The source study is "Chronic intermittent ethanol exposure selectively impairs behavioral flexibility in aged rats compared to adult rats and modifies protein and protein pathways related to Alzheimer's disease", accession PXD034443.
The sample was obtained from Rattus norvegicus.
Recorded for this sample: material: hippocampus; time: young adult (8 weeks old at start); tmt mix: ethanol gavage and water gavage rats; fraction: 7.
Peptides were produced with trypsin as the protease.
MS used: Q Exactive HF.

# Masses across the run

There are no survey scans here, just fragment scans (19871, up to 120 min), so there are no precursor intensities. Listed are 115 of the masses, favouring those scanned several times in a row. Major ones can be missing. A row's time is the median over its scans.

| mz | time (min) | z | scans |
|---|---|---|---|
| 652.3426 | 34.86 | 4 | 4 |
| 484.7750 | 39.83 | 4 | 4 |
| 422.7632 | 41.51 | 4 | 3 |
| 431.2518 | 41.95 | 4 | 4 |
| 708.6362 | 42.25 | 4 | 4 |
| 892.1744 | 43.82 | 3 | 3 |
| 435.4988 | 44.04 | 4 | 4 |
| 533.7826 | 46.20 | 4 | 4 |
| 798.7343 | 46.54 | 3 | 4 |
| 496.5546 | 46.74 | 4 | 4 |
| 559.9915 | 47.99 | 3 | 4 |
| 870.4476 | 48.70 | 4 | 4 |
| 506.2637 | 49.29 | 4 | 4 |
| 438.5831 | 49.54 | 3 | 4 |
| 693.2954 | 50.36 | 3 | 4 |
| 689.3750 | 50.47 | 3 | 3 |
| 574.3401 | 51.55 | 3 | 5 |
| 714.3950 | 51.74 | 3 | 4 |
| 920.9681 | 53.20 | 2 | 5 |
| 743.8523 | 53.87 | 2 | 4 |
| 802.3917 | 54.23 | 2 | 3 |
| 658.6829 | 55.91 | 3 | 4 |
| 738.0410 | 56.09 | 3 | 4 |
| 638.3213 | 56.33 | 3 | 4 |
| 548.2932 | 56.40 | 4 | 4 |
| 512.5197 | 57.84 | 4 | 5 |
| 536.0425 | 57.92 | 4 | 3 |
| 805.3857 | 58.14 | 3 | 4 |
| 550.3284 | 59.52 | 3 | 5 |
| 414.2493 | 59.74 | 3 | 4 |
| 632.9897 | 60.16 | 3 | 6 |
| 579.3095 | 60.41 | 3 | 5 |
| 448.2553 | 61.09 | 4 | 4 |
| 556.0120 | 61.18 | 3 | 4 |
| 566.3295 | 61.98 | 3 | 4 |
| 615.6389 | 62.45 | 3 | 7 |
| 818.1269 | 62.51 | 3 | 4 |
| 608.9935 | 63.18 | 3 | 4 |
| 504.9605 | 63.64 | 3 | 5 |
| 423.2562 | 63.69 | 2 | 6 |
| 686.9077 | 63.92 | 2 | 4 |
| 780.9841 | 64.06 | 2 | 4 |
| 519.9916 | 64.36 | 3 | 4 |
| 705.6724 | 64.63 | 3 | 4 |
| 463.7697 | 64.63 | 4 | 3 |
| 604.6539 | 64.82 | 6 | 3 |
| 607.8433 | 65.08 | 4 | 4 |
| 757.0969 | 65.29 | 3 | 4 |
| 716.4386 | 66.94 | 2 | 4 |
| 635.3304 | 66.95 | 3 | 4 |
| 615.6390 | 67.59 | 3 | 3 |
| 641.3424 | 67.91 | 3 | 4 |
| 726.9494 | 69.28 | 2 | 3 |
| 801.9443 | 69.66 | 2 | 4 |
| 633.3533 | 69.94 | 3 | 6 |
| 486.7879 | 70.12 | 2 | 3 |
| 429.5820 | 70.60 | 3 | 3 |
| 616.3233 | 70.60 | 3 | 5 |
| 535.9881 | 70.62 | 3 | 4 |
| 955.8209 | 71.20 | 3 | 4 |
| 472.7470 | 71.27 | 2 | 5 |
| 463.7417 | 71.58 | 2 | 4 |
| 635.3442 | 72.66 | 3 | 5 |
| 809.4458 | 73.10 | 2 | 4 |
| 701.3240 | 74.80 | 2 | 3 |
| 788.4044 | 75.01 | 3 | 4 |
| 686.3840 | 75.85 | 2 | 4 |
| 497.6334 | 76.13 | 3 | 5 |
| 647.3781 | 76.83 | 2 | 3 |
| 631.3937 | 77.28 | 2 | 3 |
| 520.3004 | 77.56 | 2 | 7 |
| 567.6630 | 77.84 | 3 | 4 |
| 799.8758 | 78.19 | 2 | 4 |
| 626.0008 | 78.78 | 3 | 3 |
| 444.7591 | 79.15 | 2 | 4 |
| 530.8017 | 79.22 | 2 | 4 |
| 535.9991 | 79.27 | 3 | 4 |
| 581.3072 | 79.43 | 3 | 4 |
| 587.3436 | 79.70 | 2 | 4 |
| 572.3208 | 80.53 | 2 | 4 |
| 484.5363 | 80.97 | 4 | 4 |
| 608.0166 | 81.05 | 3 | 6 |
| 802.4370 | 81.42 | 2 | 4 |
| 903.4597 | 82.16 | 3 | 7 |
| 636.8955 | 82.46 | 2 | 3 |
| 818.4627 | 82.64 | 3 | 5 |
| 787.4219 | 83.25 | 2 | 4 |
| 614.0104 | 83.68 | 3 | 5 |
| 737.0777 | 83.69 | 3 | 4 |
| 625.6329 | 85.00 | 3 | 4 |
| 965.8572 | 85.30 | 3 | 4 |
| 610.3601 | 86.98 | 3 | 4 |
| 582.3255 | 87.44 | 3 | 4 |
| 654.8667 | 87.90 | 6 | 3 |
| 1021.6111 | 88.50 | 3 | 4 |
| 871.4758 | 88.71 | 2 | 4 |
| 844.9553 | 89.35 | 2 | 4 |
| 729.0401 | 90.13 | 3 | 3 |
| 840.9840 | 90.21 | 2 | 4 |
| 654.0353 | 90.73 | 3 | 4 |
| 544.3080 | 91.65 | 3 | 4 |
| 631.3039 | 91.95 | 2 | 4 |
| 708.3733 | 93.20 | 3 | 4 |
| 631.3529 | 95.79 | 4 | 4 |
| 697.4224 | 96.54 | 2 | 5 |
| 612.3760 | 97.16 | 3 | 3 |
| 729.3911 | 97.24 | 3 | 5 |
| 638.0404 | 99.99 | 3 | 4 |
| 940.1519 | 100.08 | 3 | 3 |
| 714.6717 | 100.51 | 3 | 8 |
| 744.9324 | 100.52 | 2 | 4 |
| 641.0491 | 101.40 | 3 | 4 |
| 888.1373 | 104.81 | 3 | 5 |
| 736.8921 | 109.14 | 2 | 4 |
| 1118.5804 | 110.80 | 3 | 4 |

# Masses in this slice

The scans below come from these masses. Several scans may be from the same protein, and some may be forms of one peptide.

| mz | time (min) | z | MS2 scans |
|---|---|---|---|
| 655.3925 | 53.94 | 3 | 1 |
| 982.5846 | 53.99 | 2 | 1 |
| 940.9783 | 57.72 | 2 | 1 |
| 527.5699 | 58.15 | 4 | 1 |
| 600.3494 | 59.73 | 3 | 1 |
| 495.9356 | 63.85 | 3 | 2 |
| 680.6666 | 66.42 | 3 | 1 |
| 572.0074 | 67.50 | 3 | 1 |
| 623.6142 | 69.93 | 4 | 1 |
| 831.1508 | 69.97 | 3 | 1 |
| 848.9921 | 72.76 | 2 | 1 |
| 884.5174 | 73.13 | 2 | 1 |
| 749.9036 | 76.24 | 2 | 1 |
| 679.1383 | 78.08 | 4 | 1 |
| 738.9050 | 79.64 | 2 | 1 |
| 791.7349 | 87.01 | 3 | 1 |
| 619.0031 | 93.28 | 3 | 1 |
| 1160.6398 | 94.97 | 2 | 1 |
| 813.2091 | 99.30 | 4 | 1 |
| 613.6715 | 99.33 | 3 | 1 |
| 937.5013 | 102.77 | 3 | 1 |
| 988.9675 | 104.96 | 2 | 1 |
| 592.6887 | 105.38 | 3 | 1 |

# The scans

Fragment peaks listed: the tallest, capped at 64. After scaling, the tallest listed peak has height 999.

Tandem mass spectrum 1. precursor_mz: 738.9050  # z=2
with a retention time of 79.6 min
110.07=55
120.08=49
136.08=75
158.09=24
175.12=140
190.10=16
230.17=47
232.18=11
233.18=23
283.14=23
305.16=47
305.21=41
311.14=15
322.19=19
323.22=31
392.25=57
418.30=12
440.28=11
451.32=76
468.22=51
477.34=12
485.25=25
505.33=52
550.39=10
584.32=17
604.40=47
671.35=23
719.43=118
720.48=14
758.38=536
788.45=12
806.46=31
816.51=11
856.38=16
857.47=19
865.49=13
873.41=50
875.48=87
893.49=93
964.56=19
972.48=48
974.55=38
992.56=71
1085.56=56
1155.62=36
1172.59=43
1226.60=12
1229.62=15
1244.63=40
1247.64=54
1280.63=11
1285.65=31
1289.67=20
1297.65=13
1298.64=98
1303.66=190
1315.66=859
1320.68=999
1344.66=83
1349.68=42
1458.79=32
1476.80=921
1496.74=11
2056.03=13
Candidates:
1. (+304.21)-SLVDSSVYFR (firm)
From: Similar to Myocyte-specific enhancer factor 2B, isoform CRA_b (Borcs8, A6KA83)
Peak identities:
175.12 → y1
322.19 → y2
485.25 → y3
584.32 → y4
671.35 → y5
758.38 → y6
873.41 → y7
972.48 → y8
1085.56 → y9
392.25 → b1
505.33 → b2
604.40 → b3
719.43 → b4
806.46 → b5
893.49 → b6
992.56 → b7
1155.62 → b8
158.09 → y1-NH3
305.16 → y2-NH3
468.22 → y3-NH3
856.38 → y7-NH3
788.45 → b5-H2O
875.48 → b6-H2O
974.55 → b7-H2O
477.34 → a2
865.49 → a6
964.56 → a7
1476.80 → p
120.08 → immonium F
136.08 → immonium Y
305.21 → cleaved tag

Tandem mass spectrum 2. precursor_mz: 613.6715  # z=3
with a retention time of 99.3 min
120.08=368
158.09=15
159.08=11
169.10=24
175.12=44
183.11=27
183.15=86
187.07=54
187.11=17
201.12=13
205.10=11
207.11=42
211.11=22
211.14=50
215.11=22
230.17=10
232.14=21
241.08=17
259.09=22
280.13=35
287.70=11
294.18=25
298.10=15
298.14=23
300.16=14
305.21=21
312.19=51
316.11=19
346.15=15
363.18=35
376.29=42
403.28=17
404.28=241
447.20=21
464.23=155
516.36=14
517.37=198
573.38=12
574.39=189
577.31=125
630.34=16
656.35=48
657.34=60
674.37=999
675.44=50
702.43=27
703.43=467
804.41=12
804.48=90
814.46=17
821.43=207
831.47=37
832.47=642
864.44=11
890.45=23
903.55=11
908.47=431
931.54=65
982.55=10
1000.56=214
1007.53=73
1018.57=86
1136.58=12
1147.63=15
Candidates:
1. (+304.21)-VLGEEVSFPLTMGR (firm)
From: cGMP-dependent 3',5'-cyclic phosphodiesterase (Pde2a, Q01062)
Peak identities:
175.12 → y1
232.14 → y2
363.18 → y3
464.23 → y4
577.31 → y5
674.37 → y6
821.43 → y7
908.47 → y8
1007.53 → y9
1136.58 → y10
404.28 → b1
517.37 → b2
574.39 → b3
703.43 → b4
832.47 → b5
931.54 → b6
1018.57 → b7
158.09 → y1-NH3
215.11 → y2-NH3
346.15 → y3-NH3
447.20 → y4-NH3
656.35 → y6-H2O
657.34 → y6-NH3
804.41 → y7-NH3
890.45 → y8-H2O
814.46 → b5-H2O
1000.56 → b7-H2O
1147.63 → b8-H2O
376.29 → a1
675.44 → a4
804.48 → a5
903.55 → a6
159.08 → int. GE-CO
169.10 → int. VS-H2O
183.15 → int. PL-CO
187.07 → int. GE
187.11 → int. VS
211.14 → int. PL
241.08 → int. EE-H2O
259.09 → int. EE
294.18 → int. PLT-H2O
298.10 → int. GEE-H2O
300.16 → int. LGE
312.19 → int. PLT
316.11 → int. GEE
120.08 → immonium F
305.21 → cleaved tag

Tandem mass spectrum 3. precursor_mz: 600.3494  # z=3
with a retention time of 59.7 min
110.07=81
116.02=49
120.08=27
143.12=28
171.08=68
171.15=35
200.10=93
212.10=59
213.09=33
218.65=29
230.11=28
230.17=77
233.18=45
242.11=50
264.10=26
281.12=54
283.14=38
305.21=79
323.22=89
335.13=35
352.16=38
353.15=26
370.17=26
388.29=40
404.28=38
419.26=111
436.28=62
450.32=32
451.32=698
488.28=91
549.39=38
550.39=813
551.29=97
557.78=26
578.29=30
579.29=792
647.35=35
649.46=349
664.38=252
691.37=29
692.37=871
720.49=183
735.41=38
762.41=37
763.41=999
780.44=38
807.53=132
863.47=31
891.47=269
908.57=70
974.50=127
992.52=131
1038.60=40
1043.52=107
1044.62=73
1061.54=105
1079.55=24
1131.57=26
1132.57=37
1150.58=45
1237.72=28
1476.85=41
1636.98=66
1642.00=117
Candidates:
1. (+304.21)-NC(+57.02)IAQTSAVVK(+304.21) (firm)
From: Protein MIX23 (Mix23, A0A8I5ZWL7)
Peak identities:
451.32 → y1
550.39 → y2
649.46 → y3
720.49 → y4
807.53 → y5
908.57 → y6
419.26 → b1
579.29 → b2
692.37 → b3
763.41 → b4
891.47 → b5
992.52 → b6
1079.55 → b7
1150.58 → b8
974.50 → b6-H2O
1061.54 → b7-H2O
1132.57 → b8-H2O
551.29 → a2
664.38 → a3
735.41 → a4
863.47 → a5
200.10 → int. AQ
212.10 → int. QT-H2O
230.11 → int. QT
305.21 → cleaved tag

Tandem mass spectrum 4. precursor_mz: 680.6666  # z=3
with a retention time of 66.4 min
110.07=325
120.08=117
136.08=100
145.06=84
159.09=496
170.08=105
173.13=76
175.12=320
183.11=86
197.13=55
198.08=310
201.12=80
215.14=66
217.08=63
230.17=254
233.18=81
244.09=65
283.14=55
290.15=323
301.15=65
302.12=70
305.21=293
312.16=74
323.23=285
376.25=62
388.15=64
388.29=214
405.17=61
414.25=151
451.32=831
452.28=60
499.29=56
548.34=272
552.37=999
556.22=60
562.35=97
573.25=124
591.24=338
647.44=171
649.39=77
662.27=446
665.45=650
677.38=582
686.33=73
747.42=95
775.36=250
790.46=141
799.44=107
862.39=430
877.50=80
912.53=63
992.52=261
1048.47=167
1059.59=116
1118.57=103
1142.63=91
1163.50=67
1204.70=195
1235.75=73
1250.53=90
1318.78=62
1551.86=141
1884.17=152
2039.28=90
Candidates:
1. K(+304.21)DELSDWSLAGEDDR (firm)
From: RNA-binding protein FXR1 (Fxr1, Q5XI81)
Peak identities:
175.12 → y1
290.15 → y2
405.17 → y3
591.24 → y5
662.27 → y6
775.36 → y7
862.39 → y8
1048.47 → y9
1163.50 → y10
1250.53 → y11
548.34 → b2
677.38 → b3
790.46 → b4
877.50 → b5
992.52 → b6
388.15 → y3-NH3
573.25 → y10-H2O^2
649.39 → a3
159.09 → immonium W
305.21 → cleaved tag

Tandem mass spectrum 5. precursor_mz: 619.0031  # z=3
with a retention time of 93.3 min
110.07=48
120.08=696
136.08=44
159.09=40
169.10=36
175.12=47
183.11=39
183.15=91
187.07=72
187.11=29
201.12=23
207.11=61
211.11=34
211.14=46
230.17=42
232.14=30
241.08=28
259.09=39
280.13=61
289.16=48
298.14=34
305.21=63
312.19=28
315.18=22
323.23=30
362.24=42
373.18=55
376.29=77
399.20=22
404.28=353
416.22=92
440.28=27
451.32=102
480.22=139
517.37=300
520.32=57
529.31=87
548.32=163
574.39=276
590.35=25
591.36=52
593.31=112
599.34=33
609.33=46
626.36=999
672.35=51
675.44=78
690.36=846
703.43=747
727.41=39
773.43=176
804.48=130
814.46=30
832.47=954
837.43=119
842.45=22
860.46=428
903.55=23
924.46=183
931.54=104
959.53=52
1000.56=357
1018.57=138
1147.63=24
Compared with scan 2, the neutral mass is about 15.99 Da heavier. Shared peaks include that scan's b2, b3, b4, b5, b6, b7, y1 and y2. Moved by the same mass: scan 2's y4 to 480.22, y5 to 593.31, y6 to 690.36, y7 to 837.43, y8 to 924.46.
Candidates:
1. (+304.21)-VLGEEVSFPLTM(+15.99)GR (firm)
From: cGMP-dependent 3',5'-cyclic phosphodiesterase (Pde2a, Q01062)
Peak identities:
175.12 → y1
232.14 → y2
480.22 → y4
593.31 → y5
690.36 → y6
837.43 → y7
924.46 → y8
404.28 → b1
517.37 → b2
574.39 → b3
703.43 → b4
832.47 → b5
931.54 → b6
1018.57 → b7
315.18 → y3-CH4SO
416.22 → y4-CH4SO
529.31 → y5-CH4SO
626.36 → y6-CH4SO
672.35 → y6-H2O
773.43 → y7-CH4SO
860.46 → y8-CH4SO
959.53 → y9-CH4SO
814.46 → b5-H2O
1000.56 → b7-H2O
1147.63 → b8-H2O
376.29 → a1
675.44 → a4
804.48 → a5
903.55 → a6
169.10 → int. VS-H2O
183.15 → int. PL-CO
187.07 → int. GE
187.11 → int. VS
211.14 → int. PL
241.08 → int. EE-H2O
259.09 → int. EE
312.19 → int. PLT
120.08 → immonium F
305.21 → cleaved tag

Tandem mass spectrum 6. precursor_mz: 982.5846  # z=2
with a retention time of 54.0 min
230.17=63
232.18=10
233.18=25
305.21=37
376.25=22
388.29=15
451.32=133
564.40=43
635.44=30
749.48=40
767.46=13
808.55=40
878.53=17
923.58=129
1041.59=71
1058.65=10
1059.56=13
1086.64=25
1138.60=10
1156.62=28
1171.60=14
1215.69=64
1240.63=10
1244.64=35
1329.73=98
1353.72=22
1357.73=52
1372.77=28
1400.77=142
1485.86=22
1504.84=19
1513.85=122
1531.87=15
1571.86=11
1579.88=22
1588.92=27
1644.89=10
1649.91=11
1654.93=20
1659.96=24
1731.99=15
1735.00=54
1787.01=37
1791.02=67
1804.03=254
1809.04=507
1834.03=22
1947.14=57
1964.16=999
Candidates:
1. (+304.21)-AK(+304.21)DYENAIK(+304.21) (firm)
From: Serine/threonine-protein phosphatase 5 (Ppp5c, P53042)
Peak identities:
451.32 → y1
564.40 → y2
635.44 → y3
749.48 → y4
878.53 → y5
1041.59 → y6
1156.62 → y7
1588.92 → y8
376.25 → b1
808.55 → b2
923.58 → b3
1086.64 → b4
1215.69 → b5
1329.73 → b6
1400.77 → b7
1513.85 → b8
1138.60 → y7-H2O
1058.65 → a4
1372.77 → a7
1485.86 → a8
1964.16 → p
305.21 → cleaved tag

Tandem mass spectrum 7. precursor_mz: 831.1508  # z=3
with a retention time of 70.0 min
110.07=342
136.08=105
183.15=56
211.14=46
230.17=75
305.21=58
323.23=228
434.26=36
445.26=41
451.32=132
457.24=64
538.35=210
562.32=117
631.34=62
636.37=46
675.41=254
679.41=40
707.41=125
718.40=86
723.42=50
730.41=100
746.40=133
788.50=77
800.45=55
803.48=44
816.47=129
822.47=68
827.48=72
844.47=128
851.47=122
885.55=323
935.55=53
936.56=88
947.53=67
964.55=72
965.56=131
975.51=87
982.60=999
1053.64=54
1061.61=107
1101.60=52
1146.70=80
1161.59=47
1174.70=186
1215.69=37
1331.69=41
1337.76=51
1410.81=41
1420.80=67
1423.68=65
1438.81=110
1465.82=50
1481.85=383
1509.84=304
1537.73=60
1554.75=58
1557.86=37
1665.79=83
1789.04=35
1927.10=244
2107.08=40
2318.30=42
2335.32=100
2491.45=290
Candidates:
1. QLVRPEQLPIYTAPPLHSK(+304.21) (firm)
From: MICOS complex subunit (Apool, A6IV95)
Peak identities:
451.32 → y1
538.35 → y2
675.41 → y3
788.50 → y4
885.55 → y5
982.60 → y6
1053.64 → y7
723.42 → b6
851.47 → b7
964.55 → b8
1061.61 → b9
1174.70 → b10
1337.76 → b11
1438.81 → b12
1509.84 → b13
707.41 → y10-NH3^2
947.53 → b8-NH3
1420.80 → b12-H2O
936.56 → a8
1146.70 → a10
1410.81 → a12
1481.85 → a13
183.15 → int. LP-CO
211.14 → int. LP
445.26 → int. PPLH
110.07 → immonium H
136.08 → immonium Y
305.21 → cleaved tag

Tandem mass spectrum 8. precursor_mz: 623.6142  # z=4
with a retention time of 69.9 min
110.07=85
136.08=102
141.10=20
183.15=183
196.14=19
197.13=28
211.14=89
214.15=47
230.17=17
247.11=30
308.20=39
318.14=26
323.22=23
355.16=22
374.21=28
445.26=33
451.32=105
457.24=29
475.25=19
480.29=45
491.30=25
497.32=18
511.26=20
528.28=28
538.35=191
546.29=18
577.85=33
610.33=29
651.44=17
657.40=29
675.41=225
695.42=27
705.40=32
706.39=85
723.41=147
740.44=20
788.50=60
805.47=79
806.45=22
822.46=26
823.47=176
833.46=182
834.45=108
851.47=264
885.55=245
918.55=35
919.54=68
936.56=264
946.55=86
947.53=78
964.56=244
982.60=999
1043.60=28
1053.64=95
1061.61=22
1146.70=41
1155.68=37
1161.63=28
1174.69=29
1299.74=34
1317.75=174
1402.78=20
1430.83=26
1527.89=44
The same neutral mass as scan 7, at another charge and at about the same time. The peaks in common include that scan's b10, y1, y2, y3, y4, y5, y6 and y7.
Candidates:
1. QLVRPEQLPIYTAPPLHSK(+304.21) (firm)
From: MICOS complex subunit (Apool, A6IV95)
Peak identities:
451.32 → y1
538.35 → y2
675.41 → y3
788.50 → y4
885.55 → y5
982.60 → y6
1053.64 → y7
577.85 → y8^2
1317.75 → y9
1430.83 → y10
1527.89 → y11
497.32 → b4
723.41 → b6
851.47 → b7
964.56 → b8
1061.61 → b9
1174.69 → b10
657.40 → y3-H2O
1299.74 → y9-H2O
480.29 → b4-NH3
705.40 → b6-H2O
706.39 → b6-NH3
833.46 → b7-H2O
834.45 → b7-NH3
946.55 → b8-H2O
947.53 → b8-NH3
1043.60 → b9-H2O
214.15 → a2
695.42 → a6
936.56 → a8
1146.70 → a10
183.15 → int. LP-CO
211.14 → int. LP
308.20 → int. PPL
355.16 → int. PEQ
374.21 → int. PIY
445.26 → int. PPLH
475.25 → int. PIYT
511.26 → int. RPEQ
546.29 → int. PIYTA
110.07 → immonium H
136.08 → immonium Y

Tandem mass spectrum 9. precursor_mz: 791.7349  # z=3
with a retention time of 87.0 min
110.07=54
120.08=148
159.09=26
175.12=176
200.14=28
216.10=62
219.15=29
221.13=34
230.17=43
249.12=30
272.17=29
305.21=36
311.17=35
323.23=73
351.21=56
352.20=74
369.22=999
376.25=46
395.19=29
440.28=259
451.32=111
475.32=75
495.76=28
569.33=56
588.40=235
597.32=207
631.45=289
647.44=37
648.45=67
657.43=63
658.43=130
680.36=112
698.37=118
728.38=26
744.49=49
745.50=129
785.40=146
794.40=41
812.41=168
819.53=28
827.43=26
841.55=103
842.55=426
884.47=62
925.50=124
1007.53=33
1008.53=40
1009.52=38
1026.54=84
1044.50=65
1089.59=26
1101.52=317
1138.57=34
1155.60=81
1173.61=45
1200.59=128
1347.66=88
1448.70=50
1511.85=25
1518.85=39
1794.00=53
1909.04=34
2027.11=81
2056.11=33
Candidates:
1. (+304.21)-YETNLTFVGC(+57.02)VGMLDPPR (firm)
From: Sarcoplasmic/endoplasmic reticulum calcium ATPase 2 (Atp2a2, P11507)
Peak identities:
175.12 → y1
272.17 → y2
369.22 → y3
728.38 → y6
785.40 → y7
884.47 → y8
1044.50 → y9
1101.52 → y10
1200.59 → y11
1347.66 → y12
1448.70 → y13
597.32 → b2
698.37 → b3
812.41 → b4
925.50 → b5
1026.54 → b6
1173.61 → b7
351.21 → y3-H2O
352.20 → y3-NH3
680.36 → b3-H2O
794.40 → b4-H2O
1008.53 → b6-H2O
1009.52 → b6-NH3
1155.60 → b7-H2O
440.28 → a1
569.33 → a2
216.10 → int. TN
221.13 → int. TF-CO
249.12 → int. TF
120.08 → immonium F
305.21 → cleaved tag

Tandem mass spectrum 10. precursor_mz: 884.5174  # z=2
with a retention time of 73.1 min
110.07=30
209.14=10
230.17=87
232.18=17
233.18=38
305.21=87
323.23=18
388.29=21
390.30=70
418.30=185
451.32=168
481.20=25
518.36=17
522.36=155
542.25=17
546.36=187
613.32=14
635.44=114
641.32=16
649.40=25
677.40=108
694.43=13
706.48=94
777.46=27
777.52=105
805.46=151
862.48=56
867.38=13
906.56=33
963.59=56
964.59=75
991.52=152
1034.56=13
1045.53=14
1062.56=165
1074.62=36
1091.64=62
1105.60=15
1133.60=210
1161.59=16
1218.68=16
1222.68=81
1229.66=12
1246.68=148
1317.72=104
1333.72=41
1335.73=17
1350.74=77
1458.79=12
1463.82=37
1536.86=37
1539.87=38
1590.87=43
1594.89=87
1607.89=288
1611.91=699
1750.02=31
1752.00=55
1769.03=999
Candidates:
1. (+304.21)-LQMQGEAALAK(+304.21) (firm)
From: Mitochondrial uncoupling protein 4 (Slc25a27, A6JJ30)
Peak identities:
451.32 → y1
522.36 → y2
635.44 → y3
706.48 → y4
777.52 → y5
906.56 → y6
963.59 → y7
1091.64 → y8
1222.68 → y9
1350.74 → y10
418.30 → b1
546.36 → b2
677.40 → b3
805.46 → b4
862.48 → b5
991.52 → b6
1062.56 → b7
1133.60 → b8
1246.68 → b9
1317.72 → b10
1074.62 → y8-NH3
1333.72 → y10-NH3
1045.53 → b7-NH3
1229.66 → b9-NH3
390.30 → a1
518.36 → a2
649.40 → a3
777.46 → a4
1034.56 → a7
1105.60 → a8
1218.68 → a9
305.21 → cleaved tag

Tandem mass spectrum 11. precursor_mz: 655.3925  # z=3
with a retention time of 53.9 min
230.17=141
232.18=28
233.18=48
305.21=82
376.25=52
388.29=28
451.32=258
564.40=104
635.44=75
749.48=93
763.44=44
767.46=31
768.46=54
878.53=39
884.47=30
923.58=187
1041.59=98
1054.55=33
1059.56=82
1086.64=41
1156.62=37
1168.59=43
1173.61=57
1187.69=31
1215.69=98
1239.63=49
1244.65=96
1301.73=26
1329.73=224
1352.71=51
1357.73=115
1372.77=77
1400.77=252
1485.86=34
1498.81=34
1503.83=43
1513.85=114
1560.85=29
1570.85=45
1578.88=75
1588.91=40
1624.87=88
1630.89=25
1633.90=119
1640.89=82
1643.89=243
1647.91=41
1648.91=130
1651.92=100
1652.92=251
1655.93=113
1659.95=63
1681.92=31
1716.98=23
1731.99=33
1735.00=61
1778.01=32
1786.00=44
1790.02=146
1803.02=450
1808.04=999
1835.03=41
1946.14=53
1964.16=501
Same neutral mass as scan 6, in a different charge state and at about the same time. The peaks in common include scan 6's y1, y2, y3, y4, y5, y6, y7 and y8.
Candidates:
1. (+304.21)-AK(+304.21)DYENAIK(+304.21) (firm)
From: Serine/threonine-protein phosphatase 5 (Ppp5c, P53042)
Peak identities:
451.32 → y1
564.40 → y2
635.44 → y3
749.48 → y4
878.53 → y5
1041.59 → y6
1156.62 → y7
1588.91 → y8
376.25 → b1
923.58 → b3
1086.64 → b4
1215.69 → b5
1329.73 → b6
1400.77 → b7
1513.85 → b8
1187.69 → a5
1301.73 → a6
1372.77 → a7
1485.86 → a8
1964.16 → p
305.21 → cleaved tag

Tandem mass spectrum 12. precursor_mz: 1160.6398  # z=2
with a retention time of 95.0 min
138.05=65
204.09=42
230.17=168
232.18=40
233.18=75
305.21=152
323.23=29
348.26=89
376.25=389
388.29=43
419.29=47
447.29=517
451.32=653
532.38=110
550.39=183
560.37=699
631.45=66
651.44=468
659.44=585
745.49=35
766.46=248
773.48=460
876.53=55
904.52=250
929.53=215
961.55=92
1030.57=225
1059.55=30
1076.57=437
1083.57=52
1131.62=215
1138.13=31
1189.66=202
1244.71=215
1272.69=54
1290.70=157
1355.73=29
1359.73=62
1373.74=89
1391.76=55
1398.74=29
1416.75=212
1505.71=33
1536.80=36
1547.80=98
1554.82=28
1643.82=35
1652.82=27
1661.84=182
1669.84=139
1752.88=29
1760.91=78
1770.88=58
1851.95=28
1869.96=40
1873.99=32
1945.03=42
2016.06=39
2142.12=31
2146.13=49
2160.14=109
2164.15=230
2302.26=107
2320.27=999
Candidates:
1. (+304.21)-AALVNMGDLTTYDTVK(+304.21) (firm)
From: Mitochondrial uncoupling protein 4 (Slc25a27, A6JJ30)
Peak identities:
451.32 → y1
550.39 → y2
651.44 → y3
766.46 → y4
929.53 → y5
1030.57 → y6
1131.62 → y7
1244.71 → y8
1359.73 → y9
1416.75 → y10
1547.80 → y11
1661.84 → y12
1760.91 → y13
1873.99 → y14
1945.03 → y15
376.25 → b1
447.29 → b2
560.37 → b3
659.44 → b4
773.48 → b5
904.52 → b6
961.55 → b7
1076.57 → b8
1189.66 → b9
1290.70 → b10
1391.76 → b11
1554.82 → b12
1669.84 → b13
1770.88 → b14
1869.96 → b15
1398.74 → y10-H2O
1643.82 → y12-H2O
1059.55 → b8-NH3
1272.69 → b10-H2O
1373.74 → b11-H2O
1536.80 → b12-H2O
1652.82 → b13-NH3
1752.88 → b14-H2O
1851.95 → b15-H2O
348.26 → a1
419.29 → a2
532.38 → a3
631.45 → a4
745.49 → a5
876.53 → a6
2320.27 → p
305.21 → cleaved tag

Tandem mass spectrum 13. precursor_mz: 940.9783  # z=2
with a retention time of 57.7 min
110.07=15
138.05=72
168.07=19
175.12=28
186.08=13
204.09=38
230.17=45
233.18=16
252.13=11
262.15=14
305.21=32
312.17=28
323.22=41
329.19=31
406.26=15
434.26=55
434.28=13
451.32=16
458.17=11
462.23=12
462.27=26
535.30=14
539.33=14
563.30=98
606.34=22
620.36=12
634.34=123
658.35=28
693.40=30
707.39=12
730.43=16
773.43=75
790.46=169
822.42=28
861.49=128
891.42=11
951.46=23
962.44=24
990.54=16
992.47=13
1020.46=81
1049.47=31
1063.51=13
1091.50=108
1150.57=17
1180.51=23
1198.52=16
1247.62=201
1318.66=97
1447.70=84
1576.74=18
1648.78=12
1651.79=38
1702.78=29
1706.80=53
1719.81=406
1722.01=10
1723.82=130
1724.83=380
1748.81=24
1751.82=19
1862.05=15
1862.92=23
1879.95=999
Candidates:
1. (+304.21)-EEAPC(+57.02)EAPPGPLPGR (firm)
From: PH domain leucine-rich repeat protein phosphatase 1 (Phlpp1, Q9WTR8)
Peak identities:
175.12 → y1
329.19 → y3
539.33 → y5
693.40 → y7
790.46 → y8
861.49 → y9
990.54 → y10
1150.57 → y11
1247.62 → y12
1318.66 → y13
1447.70 → y14
434.26 → b1
563.30 → b2
634.34 → b3
891.42 → b5
1020.46 → b6
1091.50 → b7
312.17 → y3-NH3
773.43 → y8-NH3
406.26 → a1
535.30 → a2
606.34 → a3
992.47 → a6
1063.51 → a7
252.13 → int. PPG
458.17 → int. EAPC(+57.02)
462.27 → int. PPGPL
305.21 → cleaved tag

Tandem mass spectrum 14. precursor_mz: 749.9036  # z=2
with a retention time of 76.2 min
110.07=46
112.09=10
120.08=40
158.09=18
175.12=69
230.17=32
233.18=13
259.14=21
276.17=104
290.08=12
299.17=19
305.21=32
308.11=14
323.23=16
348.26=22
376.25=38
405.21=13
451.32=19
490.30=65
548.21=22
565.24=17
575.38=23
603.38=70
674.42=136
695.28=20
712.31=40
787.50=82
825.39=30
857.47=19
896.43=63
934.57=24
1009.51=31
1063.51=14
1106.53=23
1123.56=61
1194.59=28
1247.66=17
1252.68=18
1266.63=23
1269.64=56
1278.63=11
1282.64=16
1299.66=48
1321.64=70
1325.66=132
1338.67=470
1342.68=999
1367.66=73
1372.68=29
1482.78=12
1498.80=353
Candidates:
1. (+304.21)-ANIAIFC(+57.02)ETR (firm)
From: Fatty acid CoA ligase Acsl3 (Acsl3, Q63151)
Peak identities:
175.12 → y1
276.17 → y2
405.21 → y3
565.24 → y4
712.31 → y5
825.39 → y6
896.43 → y7
1009.51 → y8
1123.56 → y9
376.25 → b1
490.30 → b2
603.38 → b3
674.42 → b4
787.50 → b5
934.57 → b6
158.09 → y1-NH3
259.14 → y2-NH3
548.21 → y4-NH3
695.28 → y5-NH3
1106.53 → y9-NH3
348.26 → a1
575.38 → a3
1498.80 → p
299.17 → int. NIA
112.09 → immonium R-NH3
120.08 → immonium F
305.21 → cleaved tag

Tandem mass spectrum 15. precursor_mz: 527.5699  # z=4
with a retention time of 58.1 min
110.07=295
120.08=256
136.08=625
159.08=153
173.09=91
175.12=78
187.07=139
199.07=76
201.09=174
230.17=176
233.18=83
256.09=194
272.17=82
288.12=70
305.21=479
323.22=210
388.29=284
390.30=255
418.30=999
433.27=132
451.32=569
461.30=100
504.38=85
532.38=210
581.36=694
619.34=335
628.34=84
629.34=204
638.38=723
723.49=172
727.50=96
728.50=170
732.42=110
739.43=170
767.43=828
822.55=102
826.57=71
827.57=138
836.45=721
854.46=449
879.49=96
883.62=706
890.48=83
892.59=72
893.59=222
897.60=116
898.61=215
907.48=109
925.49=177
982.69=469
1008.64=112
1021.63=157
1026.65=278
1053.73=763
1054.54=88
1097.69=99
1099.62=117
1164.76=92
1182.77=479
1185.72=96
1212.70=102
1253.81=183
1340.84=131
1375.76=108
Candidates:
1. (+304.21)-IYGESAEAVK(+304.21)K(+304.21) (firm)
From: RNA-binding protein FXR1 (Fxr1, Q5XI81)
Peak identities:
451.32 → y1
883.62 → y2
982.69 → y3
1053.73 → y4
1182.77 → y5
1253.81 → y6
1340.84 → y7
418.30 → b1
581.36 → b2
638.38 → b3
767.43 → b4
854.46 → b5
925.49 → b6
1054.54 → b7
1164.76 → y5-H2O
836.45 → b5-H2O
907.48 → b6-H2O
390.30 → a1
739.43 → a4
159.08 → int. SA
173.09 → int. AE-CO
187.07 → int. GE
201.09 → int. AE
288.12 → int. ESA
504.38 → int. VK(+304.21)-CO
532.38 → int. VK(+304.21)
136.08 → immonium Y
305.21 → cleaved tag

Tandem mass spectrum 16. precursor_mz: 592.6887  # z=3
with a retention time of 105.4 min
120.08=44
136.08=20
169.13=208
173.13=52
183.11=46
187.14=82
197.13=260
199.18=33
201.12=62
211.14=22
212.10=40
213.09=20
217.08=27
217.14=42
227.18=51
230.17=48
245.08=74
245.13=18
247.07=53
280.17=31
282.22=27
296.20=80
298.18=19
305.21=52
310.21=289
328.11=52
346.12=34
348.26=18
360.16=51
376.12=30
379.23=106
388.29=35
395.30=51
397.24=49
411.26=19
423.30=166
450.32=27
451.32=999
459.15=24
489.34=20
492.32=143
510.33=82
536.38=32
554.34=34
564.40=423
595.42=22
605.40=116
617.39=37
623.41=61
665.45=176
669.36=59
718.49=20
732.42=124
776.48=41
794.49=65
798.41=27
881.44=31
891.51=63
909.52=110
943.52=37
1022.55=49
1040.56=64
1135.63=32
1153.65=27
Candidates:
1. ISLPVILMDETLK(+304.21) (firm)
From: Sarcoplasmic/endoplasmic reticulum calcium ATPase 2 (Atp2a2, P11507)
Peak identities:
451.32 → y1
564.40 → y2
665.45 → y3
794.49 → y4
909.52 → y5
1040.56 → y6
1153.65 → y7
201.12 → b2
411.26 → b4
510.33 → b5
623.41 → b6
776.48 → y4-H2O
891.51 → y5-H2O
1022.55 → y6-H2O
1135.63 → y7-H2O
183.11 → b2-H2O
296.20 → b3-H2O
492.32 → b5-H2O
605.40 → b6-H2O
718.49 → b7-H2O
173.13 → a2
595.42 → a6
169.13 → int. PV-CO
197.13 → int. PV
199.18 → int. IL-CO
211.14 → int. LP
217.08 → int. DE-CO
217.14 → int. LM-CO
227.18 → int. IL
245.08 → int. DE
245.13 → int. LM
247.07 → int. MD
280.17 → int. SLP-H2O
298.18 → int. SLP
310.21 → int. LPV
328.11 → int. DET-H2O
346.12 → int. DET
360.16 → int. LMD
376.12 → int. MDE
397.24 → int. SLPV
423.30 → int. LPVI
554.34 → int. PVILM
669.36 → int. PVILMD
305.21 → cleaved tag

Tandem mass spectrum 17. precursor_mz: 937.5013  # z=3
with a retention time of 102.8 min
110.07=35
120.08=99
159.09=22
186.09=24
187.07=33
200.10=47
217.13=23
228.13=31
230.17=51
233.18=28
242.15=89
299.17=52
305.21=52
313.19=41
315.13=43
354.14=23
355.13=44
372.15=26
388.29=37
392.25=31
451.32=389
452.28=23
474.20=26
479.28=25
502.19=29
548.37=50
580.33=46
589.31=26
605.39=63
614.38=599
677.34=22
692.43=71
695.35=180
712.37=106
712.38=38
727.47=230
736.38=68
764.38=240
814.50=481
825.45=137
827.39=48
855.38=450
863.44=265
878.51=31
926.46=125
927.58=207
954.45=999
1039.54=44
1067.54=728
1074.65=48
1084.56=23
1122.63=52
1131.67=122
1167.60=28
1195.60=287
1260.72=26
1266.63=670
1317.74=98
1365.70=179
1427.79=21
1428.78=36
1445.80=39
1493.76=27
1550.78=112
Candidates:
1. (+304.21)-SSTDC(+57.02)VIQAVQGEGFLSLYK(+304.21) (firm)
From: Mitochondrial uncoupling protein 4 (Slc25a27, A6JJ30)
Peak identities:
451.32 → y1
614.38 → y2
727.47 → y3
814.50 → y4
927.58 → y5
1074.65 → y6
1131.67 → y7
1260.72 → y8
1317.74 → y9
1445.80 → y10
392.25 → b1
479.28 → b2
580.33 → b3
695.35 → b4
855.38 → b5
954.45 → b6
1067.54 → b7
1195.60 → b8
1266.63 → b9
1365.70 → b10
1493.76 → b11
1550.78 → b12
1427.79 → y10-H2O
1428.78 → y10-NH3
677.34 → b4-H2O
827.39 → a5
926.46 → a6
1039.54 → a7
1167.60 → a8
186.09 → int. QG
187.07 → int. GE
200.10 → int. QA
228.13 → int. VQ
242.15 → int. IQ
299.17 → int. QAV
313.19 → int. IQA
315.13 → int. QGE
372.15 → int. QGEG
120.08 → immonium F
305.21 → cleaved tag

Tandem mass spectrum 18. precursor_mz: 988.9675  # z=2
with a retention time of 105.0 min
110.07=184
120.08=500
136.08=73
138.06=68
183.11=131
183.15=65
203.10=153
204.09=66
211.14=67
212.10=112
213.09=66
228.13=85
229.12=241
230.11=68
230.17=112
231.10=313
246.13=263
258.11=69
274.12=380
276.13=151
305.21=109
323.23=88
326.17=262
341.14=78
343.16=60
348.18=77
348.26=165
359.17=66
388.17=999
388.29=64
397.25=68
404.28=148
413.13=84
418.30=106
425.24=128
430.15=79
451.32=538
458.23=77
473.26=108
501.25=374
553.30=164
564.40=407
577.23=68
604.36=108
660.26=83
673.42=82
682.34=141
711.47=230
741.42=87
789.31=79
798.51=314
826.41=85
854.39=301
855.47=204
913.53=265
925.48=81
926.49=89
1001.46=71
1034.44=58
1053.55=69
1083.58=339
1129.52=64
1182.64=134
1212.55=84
Candidates:
1. C(+57.02)LNLPLDVQEGDFQTEV (good)
From: Adhesion G protein-coupled receptor B3 (Adgrb3, D4A831)
Peak identities:
348.18 → y3
274.12 → b2
388.17 → b3
501.25 → b4
826.41 → b7
925.48 → b8
1053.55 → b9
229.12 → y2-H2O
458.23 → y4-H2O
1034.44 → y9-H2O
246.13 → a2
473.26 → a4
326.17 → int. PLD
343.16 → int. DVQ
425.24 → int. PLDV
430.15 → int. QEGD
553.30 → int. PLDVQ
682.34 → int. PLDVQE
120.08 → immonium F
926.49 → b8 M+1

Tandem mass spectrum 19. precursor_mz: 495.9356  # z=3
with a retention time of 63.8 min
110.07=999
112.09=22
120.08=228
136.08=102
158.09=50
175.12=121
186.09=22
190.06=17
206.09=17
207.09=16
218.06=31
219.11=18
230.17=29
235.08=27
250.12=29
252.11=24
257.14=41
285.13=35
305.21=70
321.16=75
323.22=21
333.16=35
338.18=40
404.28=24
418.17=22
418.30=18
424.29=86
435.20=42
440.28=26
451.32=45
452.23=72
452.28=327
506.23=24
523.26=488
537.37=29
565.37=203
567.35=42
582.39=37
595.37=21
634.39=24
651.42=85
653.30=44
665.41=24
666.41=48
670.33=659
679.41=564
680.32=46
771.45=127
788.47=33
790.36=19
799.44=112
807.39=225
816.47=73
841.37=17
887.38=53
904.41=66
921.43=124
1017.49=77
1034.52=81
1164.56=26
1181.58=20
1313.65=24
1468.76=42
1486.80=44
Candidates:
1. (+304.21)-FLNHFANYR (firm)
From: NADH dehydrogenase [ubiquinone] 1 alpha subcomplex subunit 9, mitochondrial (Ndufa9, Q5BK63)
Peak identities:
175.12 → y1
338.18 → y2
452.23 → y3
523.26 → y4
670.33 → y5
807.39 → y6
921.43 → y7
1034.52 → y8
452.28 → b1
565.37 → b2
679.41 → b3
816.47 → b4
158.09 → y1-NH3
321.16 → y2-NH3
435.20 → y3-NH3
506.23 → y4-NH3
653.30 → y5-NH3
790.36 → y6-NH3
904.41 → y7-NH3
1017.49 → y8-NH3
799.44 → b4-NH3
424.29 → a1
537.37 → a2
651.42 → a3
788.47 → a4
186.09 → int. AN
219.11 → int. FA
252.11 → int. NH
257.14 → int. HF-CO
285.13 → int. HF
333.16 → int. FAN
110.07 → immonium H
112.09 → immonium R-NH3
120.08 → immonium F
136.08 → immonium Y
305.21 → cleaved tag

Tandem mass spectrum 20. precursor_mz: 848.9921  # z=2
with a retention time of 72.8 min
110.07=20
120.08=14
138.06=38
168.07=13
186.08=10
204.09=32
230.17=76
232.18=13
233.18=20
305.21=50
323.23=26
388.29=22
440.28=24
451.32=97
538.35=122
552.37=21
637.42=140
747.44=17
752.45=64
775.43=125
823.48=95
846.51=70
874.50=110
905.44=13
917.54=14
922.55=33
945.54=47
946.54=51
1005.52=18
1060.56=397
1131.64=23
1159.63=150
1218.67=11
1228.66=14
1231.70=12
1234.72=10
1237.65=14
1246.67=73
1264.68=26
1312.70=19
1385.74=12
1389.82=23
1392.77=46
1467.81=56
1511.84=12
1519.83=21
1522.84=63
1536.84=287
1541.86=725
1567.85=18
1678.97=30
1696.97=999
Candidates:
1. (+304.21)-Q(-17.03)PVYVADVSK(+304.21) (fair)
From: NADH dehydrogenase [ubiquinone] 1 alpha subcomplex subunit 9, mitochondrial (Ndufa9, Q5BK63), if the peptide is right
Peak identities:
451.32 → y1
538.35 → y2
637.42 → y3
752.45 → y4
823.48 → y5
922.55 → y6
775.43 → b4
874.50 → b5
945.54 → b6
1060.56 → b7
1159.63 → b8
1246.67 → b9
1228.66 → b9-H2O
747.44 → a4
846.51 → a5
917.54 → a6
1131.64 → a8
1218.67 → a9
1696.97 → p
305.21 → cleaved tag
946.54 → b6 M+1

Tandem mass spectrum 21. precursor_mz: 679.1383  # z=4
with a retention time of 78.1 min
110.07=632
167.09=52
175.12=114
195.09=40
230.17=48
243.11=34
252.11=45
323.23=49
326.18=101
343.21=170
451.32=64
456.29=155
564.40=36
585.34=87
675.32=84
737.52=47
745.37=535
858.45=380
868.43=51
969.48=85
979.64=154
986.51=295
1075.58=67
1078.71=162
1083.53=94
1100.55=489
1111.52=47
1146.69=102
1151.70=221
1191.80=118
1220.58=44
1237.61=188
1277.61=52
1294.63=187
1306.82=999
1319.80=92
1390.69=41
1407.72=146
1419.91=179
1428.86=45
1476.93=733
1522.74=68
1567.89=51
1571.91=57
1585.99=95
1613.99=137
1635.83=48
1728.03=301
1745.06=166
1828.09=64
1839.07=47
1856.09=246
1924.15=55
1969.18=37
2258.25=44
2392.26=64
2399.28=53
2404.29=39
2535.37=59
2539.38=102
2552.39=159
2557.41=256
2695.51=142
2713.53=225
Candidates:
1. (+304.21)-K(+304.21)LEVLDIGHNQIC(+57.02)ELPAR (firm)
From: PH domain leucine-rich repeat protein phosphatase 1 (Phlpp1, Q9WTR8)
Peak identities:
175.12 → y1
343.21 → y3
456.29 → y4
585.34 → y5
745.37 → y6
858.45 → y7
986.51 → y8
1100.55 → y9
1237.61 → y10
1294.63 → y11
1407.72 → y12
1522.74 → y13
1635.83 → y14
737.52 → b1
979.64 → b3
1078.71 → b4
1191.80 → b5
1306.82 → b6
1419.91 → b7
1476.93 → b8
1613.99 → b9
1728.03 → b10
1856.09 → b11
1969.18 → b12
2258.25 → b14
326.18 → y3-NH3
969.48 → y8-NH3
1083.53 → y9-NH3
1220.58 → y10-NH3
1277.61 → y11-NH3
1390.69 → y12-NH3
1839.07 → b11-NH3
1585.99 → a9
1828.09 → a11
2713.53 → p
167.09 → int. GH-CO
195.09 → int. GH
243.11 → int. NQ
252.11 → int. HN
110.07 → immonium H

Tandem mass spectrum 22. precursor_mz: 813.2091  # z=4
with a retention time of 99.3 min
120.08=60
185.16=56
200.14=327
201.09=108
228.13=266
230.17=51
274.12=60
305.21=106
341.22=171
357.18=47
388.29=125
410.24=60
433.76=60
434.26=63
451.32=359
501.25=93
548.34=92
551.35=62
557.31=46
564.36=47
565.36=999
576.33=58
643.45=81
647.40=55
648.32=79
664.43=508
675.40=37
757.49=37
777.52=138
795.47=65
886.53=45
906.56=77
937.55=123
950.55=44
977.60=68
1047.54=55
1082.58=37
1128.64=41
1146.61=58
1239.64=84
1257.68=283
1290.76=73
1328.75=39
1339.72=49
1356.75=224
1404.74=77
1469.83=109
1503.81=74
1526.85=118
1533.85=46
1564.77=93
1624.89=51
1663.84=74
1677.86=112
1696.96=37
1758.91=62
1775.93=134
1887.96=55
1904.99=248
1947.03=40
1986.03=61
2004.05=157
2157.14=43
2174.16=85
Candidates:
1. NILC(+57.02)FPIK(+304.21)NENQEVIGVAELVNK(+304.21) (firm)
From: cGMP-dependent 3',5'-cyclic phosphodiesterase (Pde2a, Q01062)
Peak identities:
451.32 → y1
565.36 → y2
664.43 → y3
777.52 → y4
906.56 → y5
977.60 → y6
228.13 → b2
341.22 → b3
501.25 → b4
648.32 → b5
1290.76 → b8
1533.85 → b10
1775.93 → b12
1904.99 → b13
2004.05 → b14
2174.16 → b16
548.34 → y2-NH3
647.40 → y3-NH3
1758.91 → b12-NH3
1887.96 → b13-NH3
1986.03 → b14-H2O
2157.14 → b16-NH3
200.14 → a2
201.09 → int. AE
274.12 → int. LC(+57.02)
357.18 → int. QEV
643.45 → int. PIK(+304.21)
757.49 → int. PIK(+304.21)N
886.53 → int. PIK(+304.21)NE
120.08 → immonium F
305.21 → cleaved tag

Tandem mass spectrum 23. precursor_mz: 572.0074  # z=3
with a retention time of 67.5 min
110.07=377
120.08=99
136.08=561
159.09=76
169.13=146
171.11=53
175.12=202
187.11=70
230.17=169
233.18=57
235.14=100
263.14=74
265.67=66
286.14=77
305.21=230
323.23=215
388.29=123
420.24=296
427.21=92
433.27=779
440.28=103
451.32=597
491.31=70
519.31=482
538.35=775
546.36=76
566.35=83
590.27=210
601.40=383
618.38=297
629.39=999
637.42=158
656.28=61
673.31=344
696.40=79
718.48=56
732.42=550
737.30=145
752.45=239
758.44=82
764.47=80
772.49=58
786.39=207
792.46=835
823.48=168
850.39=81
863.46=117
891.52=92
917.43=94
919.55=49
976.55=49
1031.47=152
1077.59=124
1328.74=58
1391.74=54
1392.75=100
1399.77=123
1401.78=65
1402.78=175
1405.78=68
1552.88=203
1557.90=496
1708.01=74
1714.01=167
Candidates:
1. (+304.21)-QPVYVADVSK(+304.21) (firm)
From: NADH dehydrogenase [ubiquinone] 1 alpha subcomplex subunit 9, mitochondrial (Ndufa9, Q5BK63)
Peak identities:
451.32 → y1
538.35 → y2
637.42 → y3
752.45 → y4
823.48 → y5
433.27 → b1
629.39 → b3
792.46 → b4
891.52 → b5
1077.59 → b7
601.40 → a3
764.47 → a4
1714.01 → p
171.11 → int. VA
187.11 → int. VS
235.14 → int. VY-CO
263.14 → int. VY
286.14 → int. VAD
136.08 → immonium Y
305.21 → cleaved tag

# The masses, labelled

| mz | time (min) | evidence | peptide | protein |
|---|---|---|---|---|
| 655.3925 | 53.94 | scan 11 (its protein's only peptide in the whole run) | (+304.21)-AK(+304.21)DYENAIK(+304.21) | Ppp5c (rests on one peptide) |
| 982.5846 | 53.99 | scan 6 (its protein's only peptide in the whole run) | (+304.21)-AK(+304.21)DYENAIK(+304.21) | Ppp5c (rests on one peptide) |
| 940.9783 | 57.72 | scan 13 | (+304.21)-EEAPC(+57.02)EAPPGPLPGR | Phlpp1 |
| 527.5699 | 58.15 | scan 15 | (+304.21)-IYGESAEAVK(+304.21)K(+304.21) | Fxr1 |
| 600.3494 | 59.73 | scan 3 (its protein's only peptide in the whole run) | (+304.21)-NC(+57.02)IAQTSAVVK(+304.21) | Mix23 (rests on one peptide) |
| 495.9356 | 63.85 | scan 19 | (+304.21)-FLNHFANYR | Ndufa9 |
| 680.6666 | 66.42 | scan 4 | K(+304.21)DELSDWSLAGEDDR | Fxr1 |
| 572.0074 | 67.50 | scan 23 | (+304.21)-QPVYVADVSK(+304.21) | Ndufa9 |
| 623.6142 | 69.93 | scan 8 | QLVRPEQLPIYTAPPLHSK(+304.21) | Apool |
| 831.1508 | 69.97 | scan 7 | QLVRPEQLPIYTAPPLHSK(+304.21) | Apool |
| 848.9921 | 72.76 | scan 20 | (+304.21)-Q(-17.03)PVYVADVSK(+304.21) (uncertain) | Ndufa9, if the peptide is right |
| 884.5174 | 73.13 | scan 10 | (+304.21)-LQMQGEAALAK(+304.21) | Slc25a27 |
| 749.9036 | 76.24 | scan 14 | (+304.21)-ANIAIFC(+57.02)ETR | Acsl3 |
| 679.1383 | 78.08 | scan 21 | (+304.21)-K(+304.21)LEVLDIGHNQIC(+57.02)ELPAR | Phlpp1 |
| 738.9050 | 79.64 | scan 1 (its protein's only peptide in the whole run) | (+304.21)-SLVDSSVYFR | Borcs8 (rests on one peptide) |
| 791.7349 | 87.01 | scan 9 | (+304.21)-YETNLTFVGC(+57.02)VGMLDPPR | Atp2a2 |
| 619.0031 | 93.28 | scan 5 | (+304.21)-VLGEEVSFPLTM(+15.99)GR | Pde2a |
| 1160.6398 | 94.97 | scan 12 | (+304.21)-AALVNMGDLTTYDTVK(+304.21) | Slc25a27 |
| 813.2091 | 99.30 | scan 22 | NILC(+57.02)FPIK(+304.21)NENQEVIGVAELVNK(+304.21) | Pde2a |
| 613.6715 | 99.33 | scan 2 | (+304.21)-VLGEEVSFPLTMGR | Pde2a |
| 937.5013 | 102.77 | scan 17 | (+304.21)-SSTDC(+57.02)VIQAVQGEGFLSLYK(+304.21) | Slc25a27 |
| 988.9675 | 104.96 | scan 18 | C(+57.02)LNLPLDVQEGDFQTEV | Adgrb3 |
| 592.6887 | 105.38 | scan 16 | ISLPVILMDETLK(+304.21) | Atp2a2 |

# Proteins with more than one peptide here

- Scans 2, 5 and 22: 2 peptides of cGMP-dependent 3',5'-cyclic phosphodiesterase (Pde2a, Q01062). These scans cover residues 270-283 and 489-511 of its 928 residues.
- Scans 4 and 15: 2 peptides of RNA-binding protein FXR1 (Fxr1, Q5XI81). These scans cover residues 264-274 and 445-459 of its 568 residues.
- Scans 9 and 16: 2 peptides of Sarcoplasmic/endoplasmic reticulum calcium ATPase 2 (Atp2a2, P11507). These scans cover residues 586-603 and 972-984 of its 1043 residues.
- Scans 10, 12 and 17: 3 peptides of Mitochondrial uncoupling protein 4 (Slc25a27, A6JJ30). These scans cover residues 46-56, 199-214 and 271-290 of its 322 residues.
- Scans 13 and 21: 2 peptides of PH domain leucine-rich repeat protein phosphatase 1 (Phlpp1, Q9WTR8). These scans cover residues 53-67 and 881-898 of its 1696 residues.
- Scans 19 and 23: 2 peptides of NADH dehydrogenase [ubiquinone] 1 alpha subcomplex subunit 9, mitochondrial (Ndufa9, Q5BK63). These scans cover residues 213-221 and 238-247 of its 377 residues. Scan 20 may belong here too.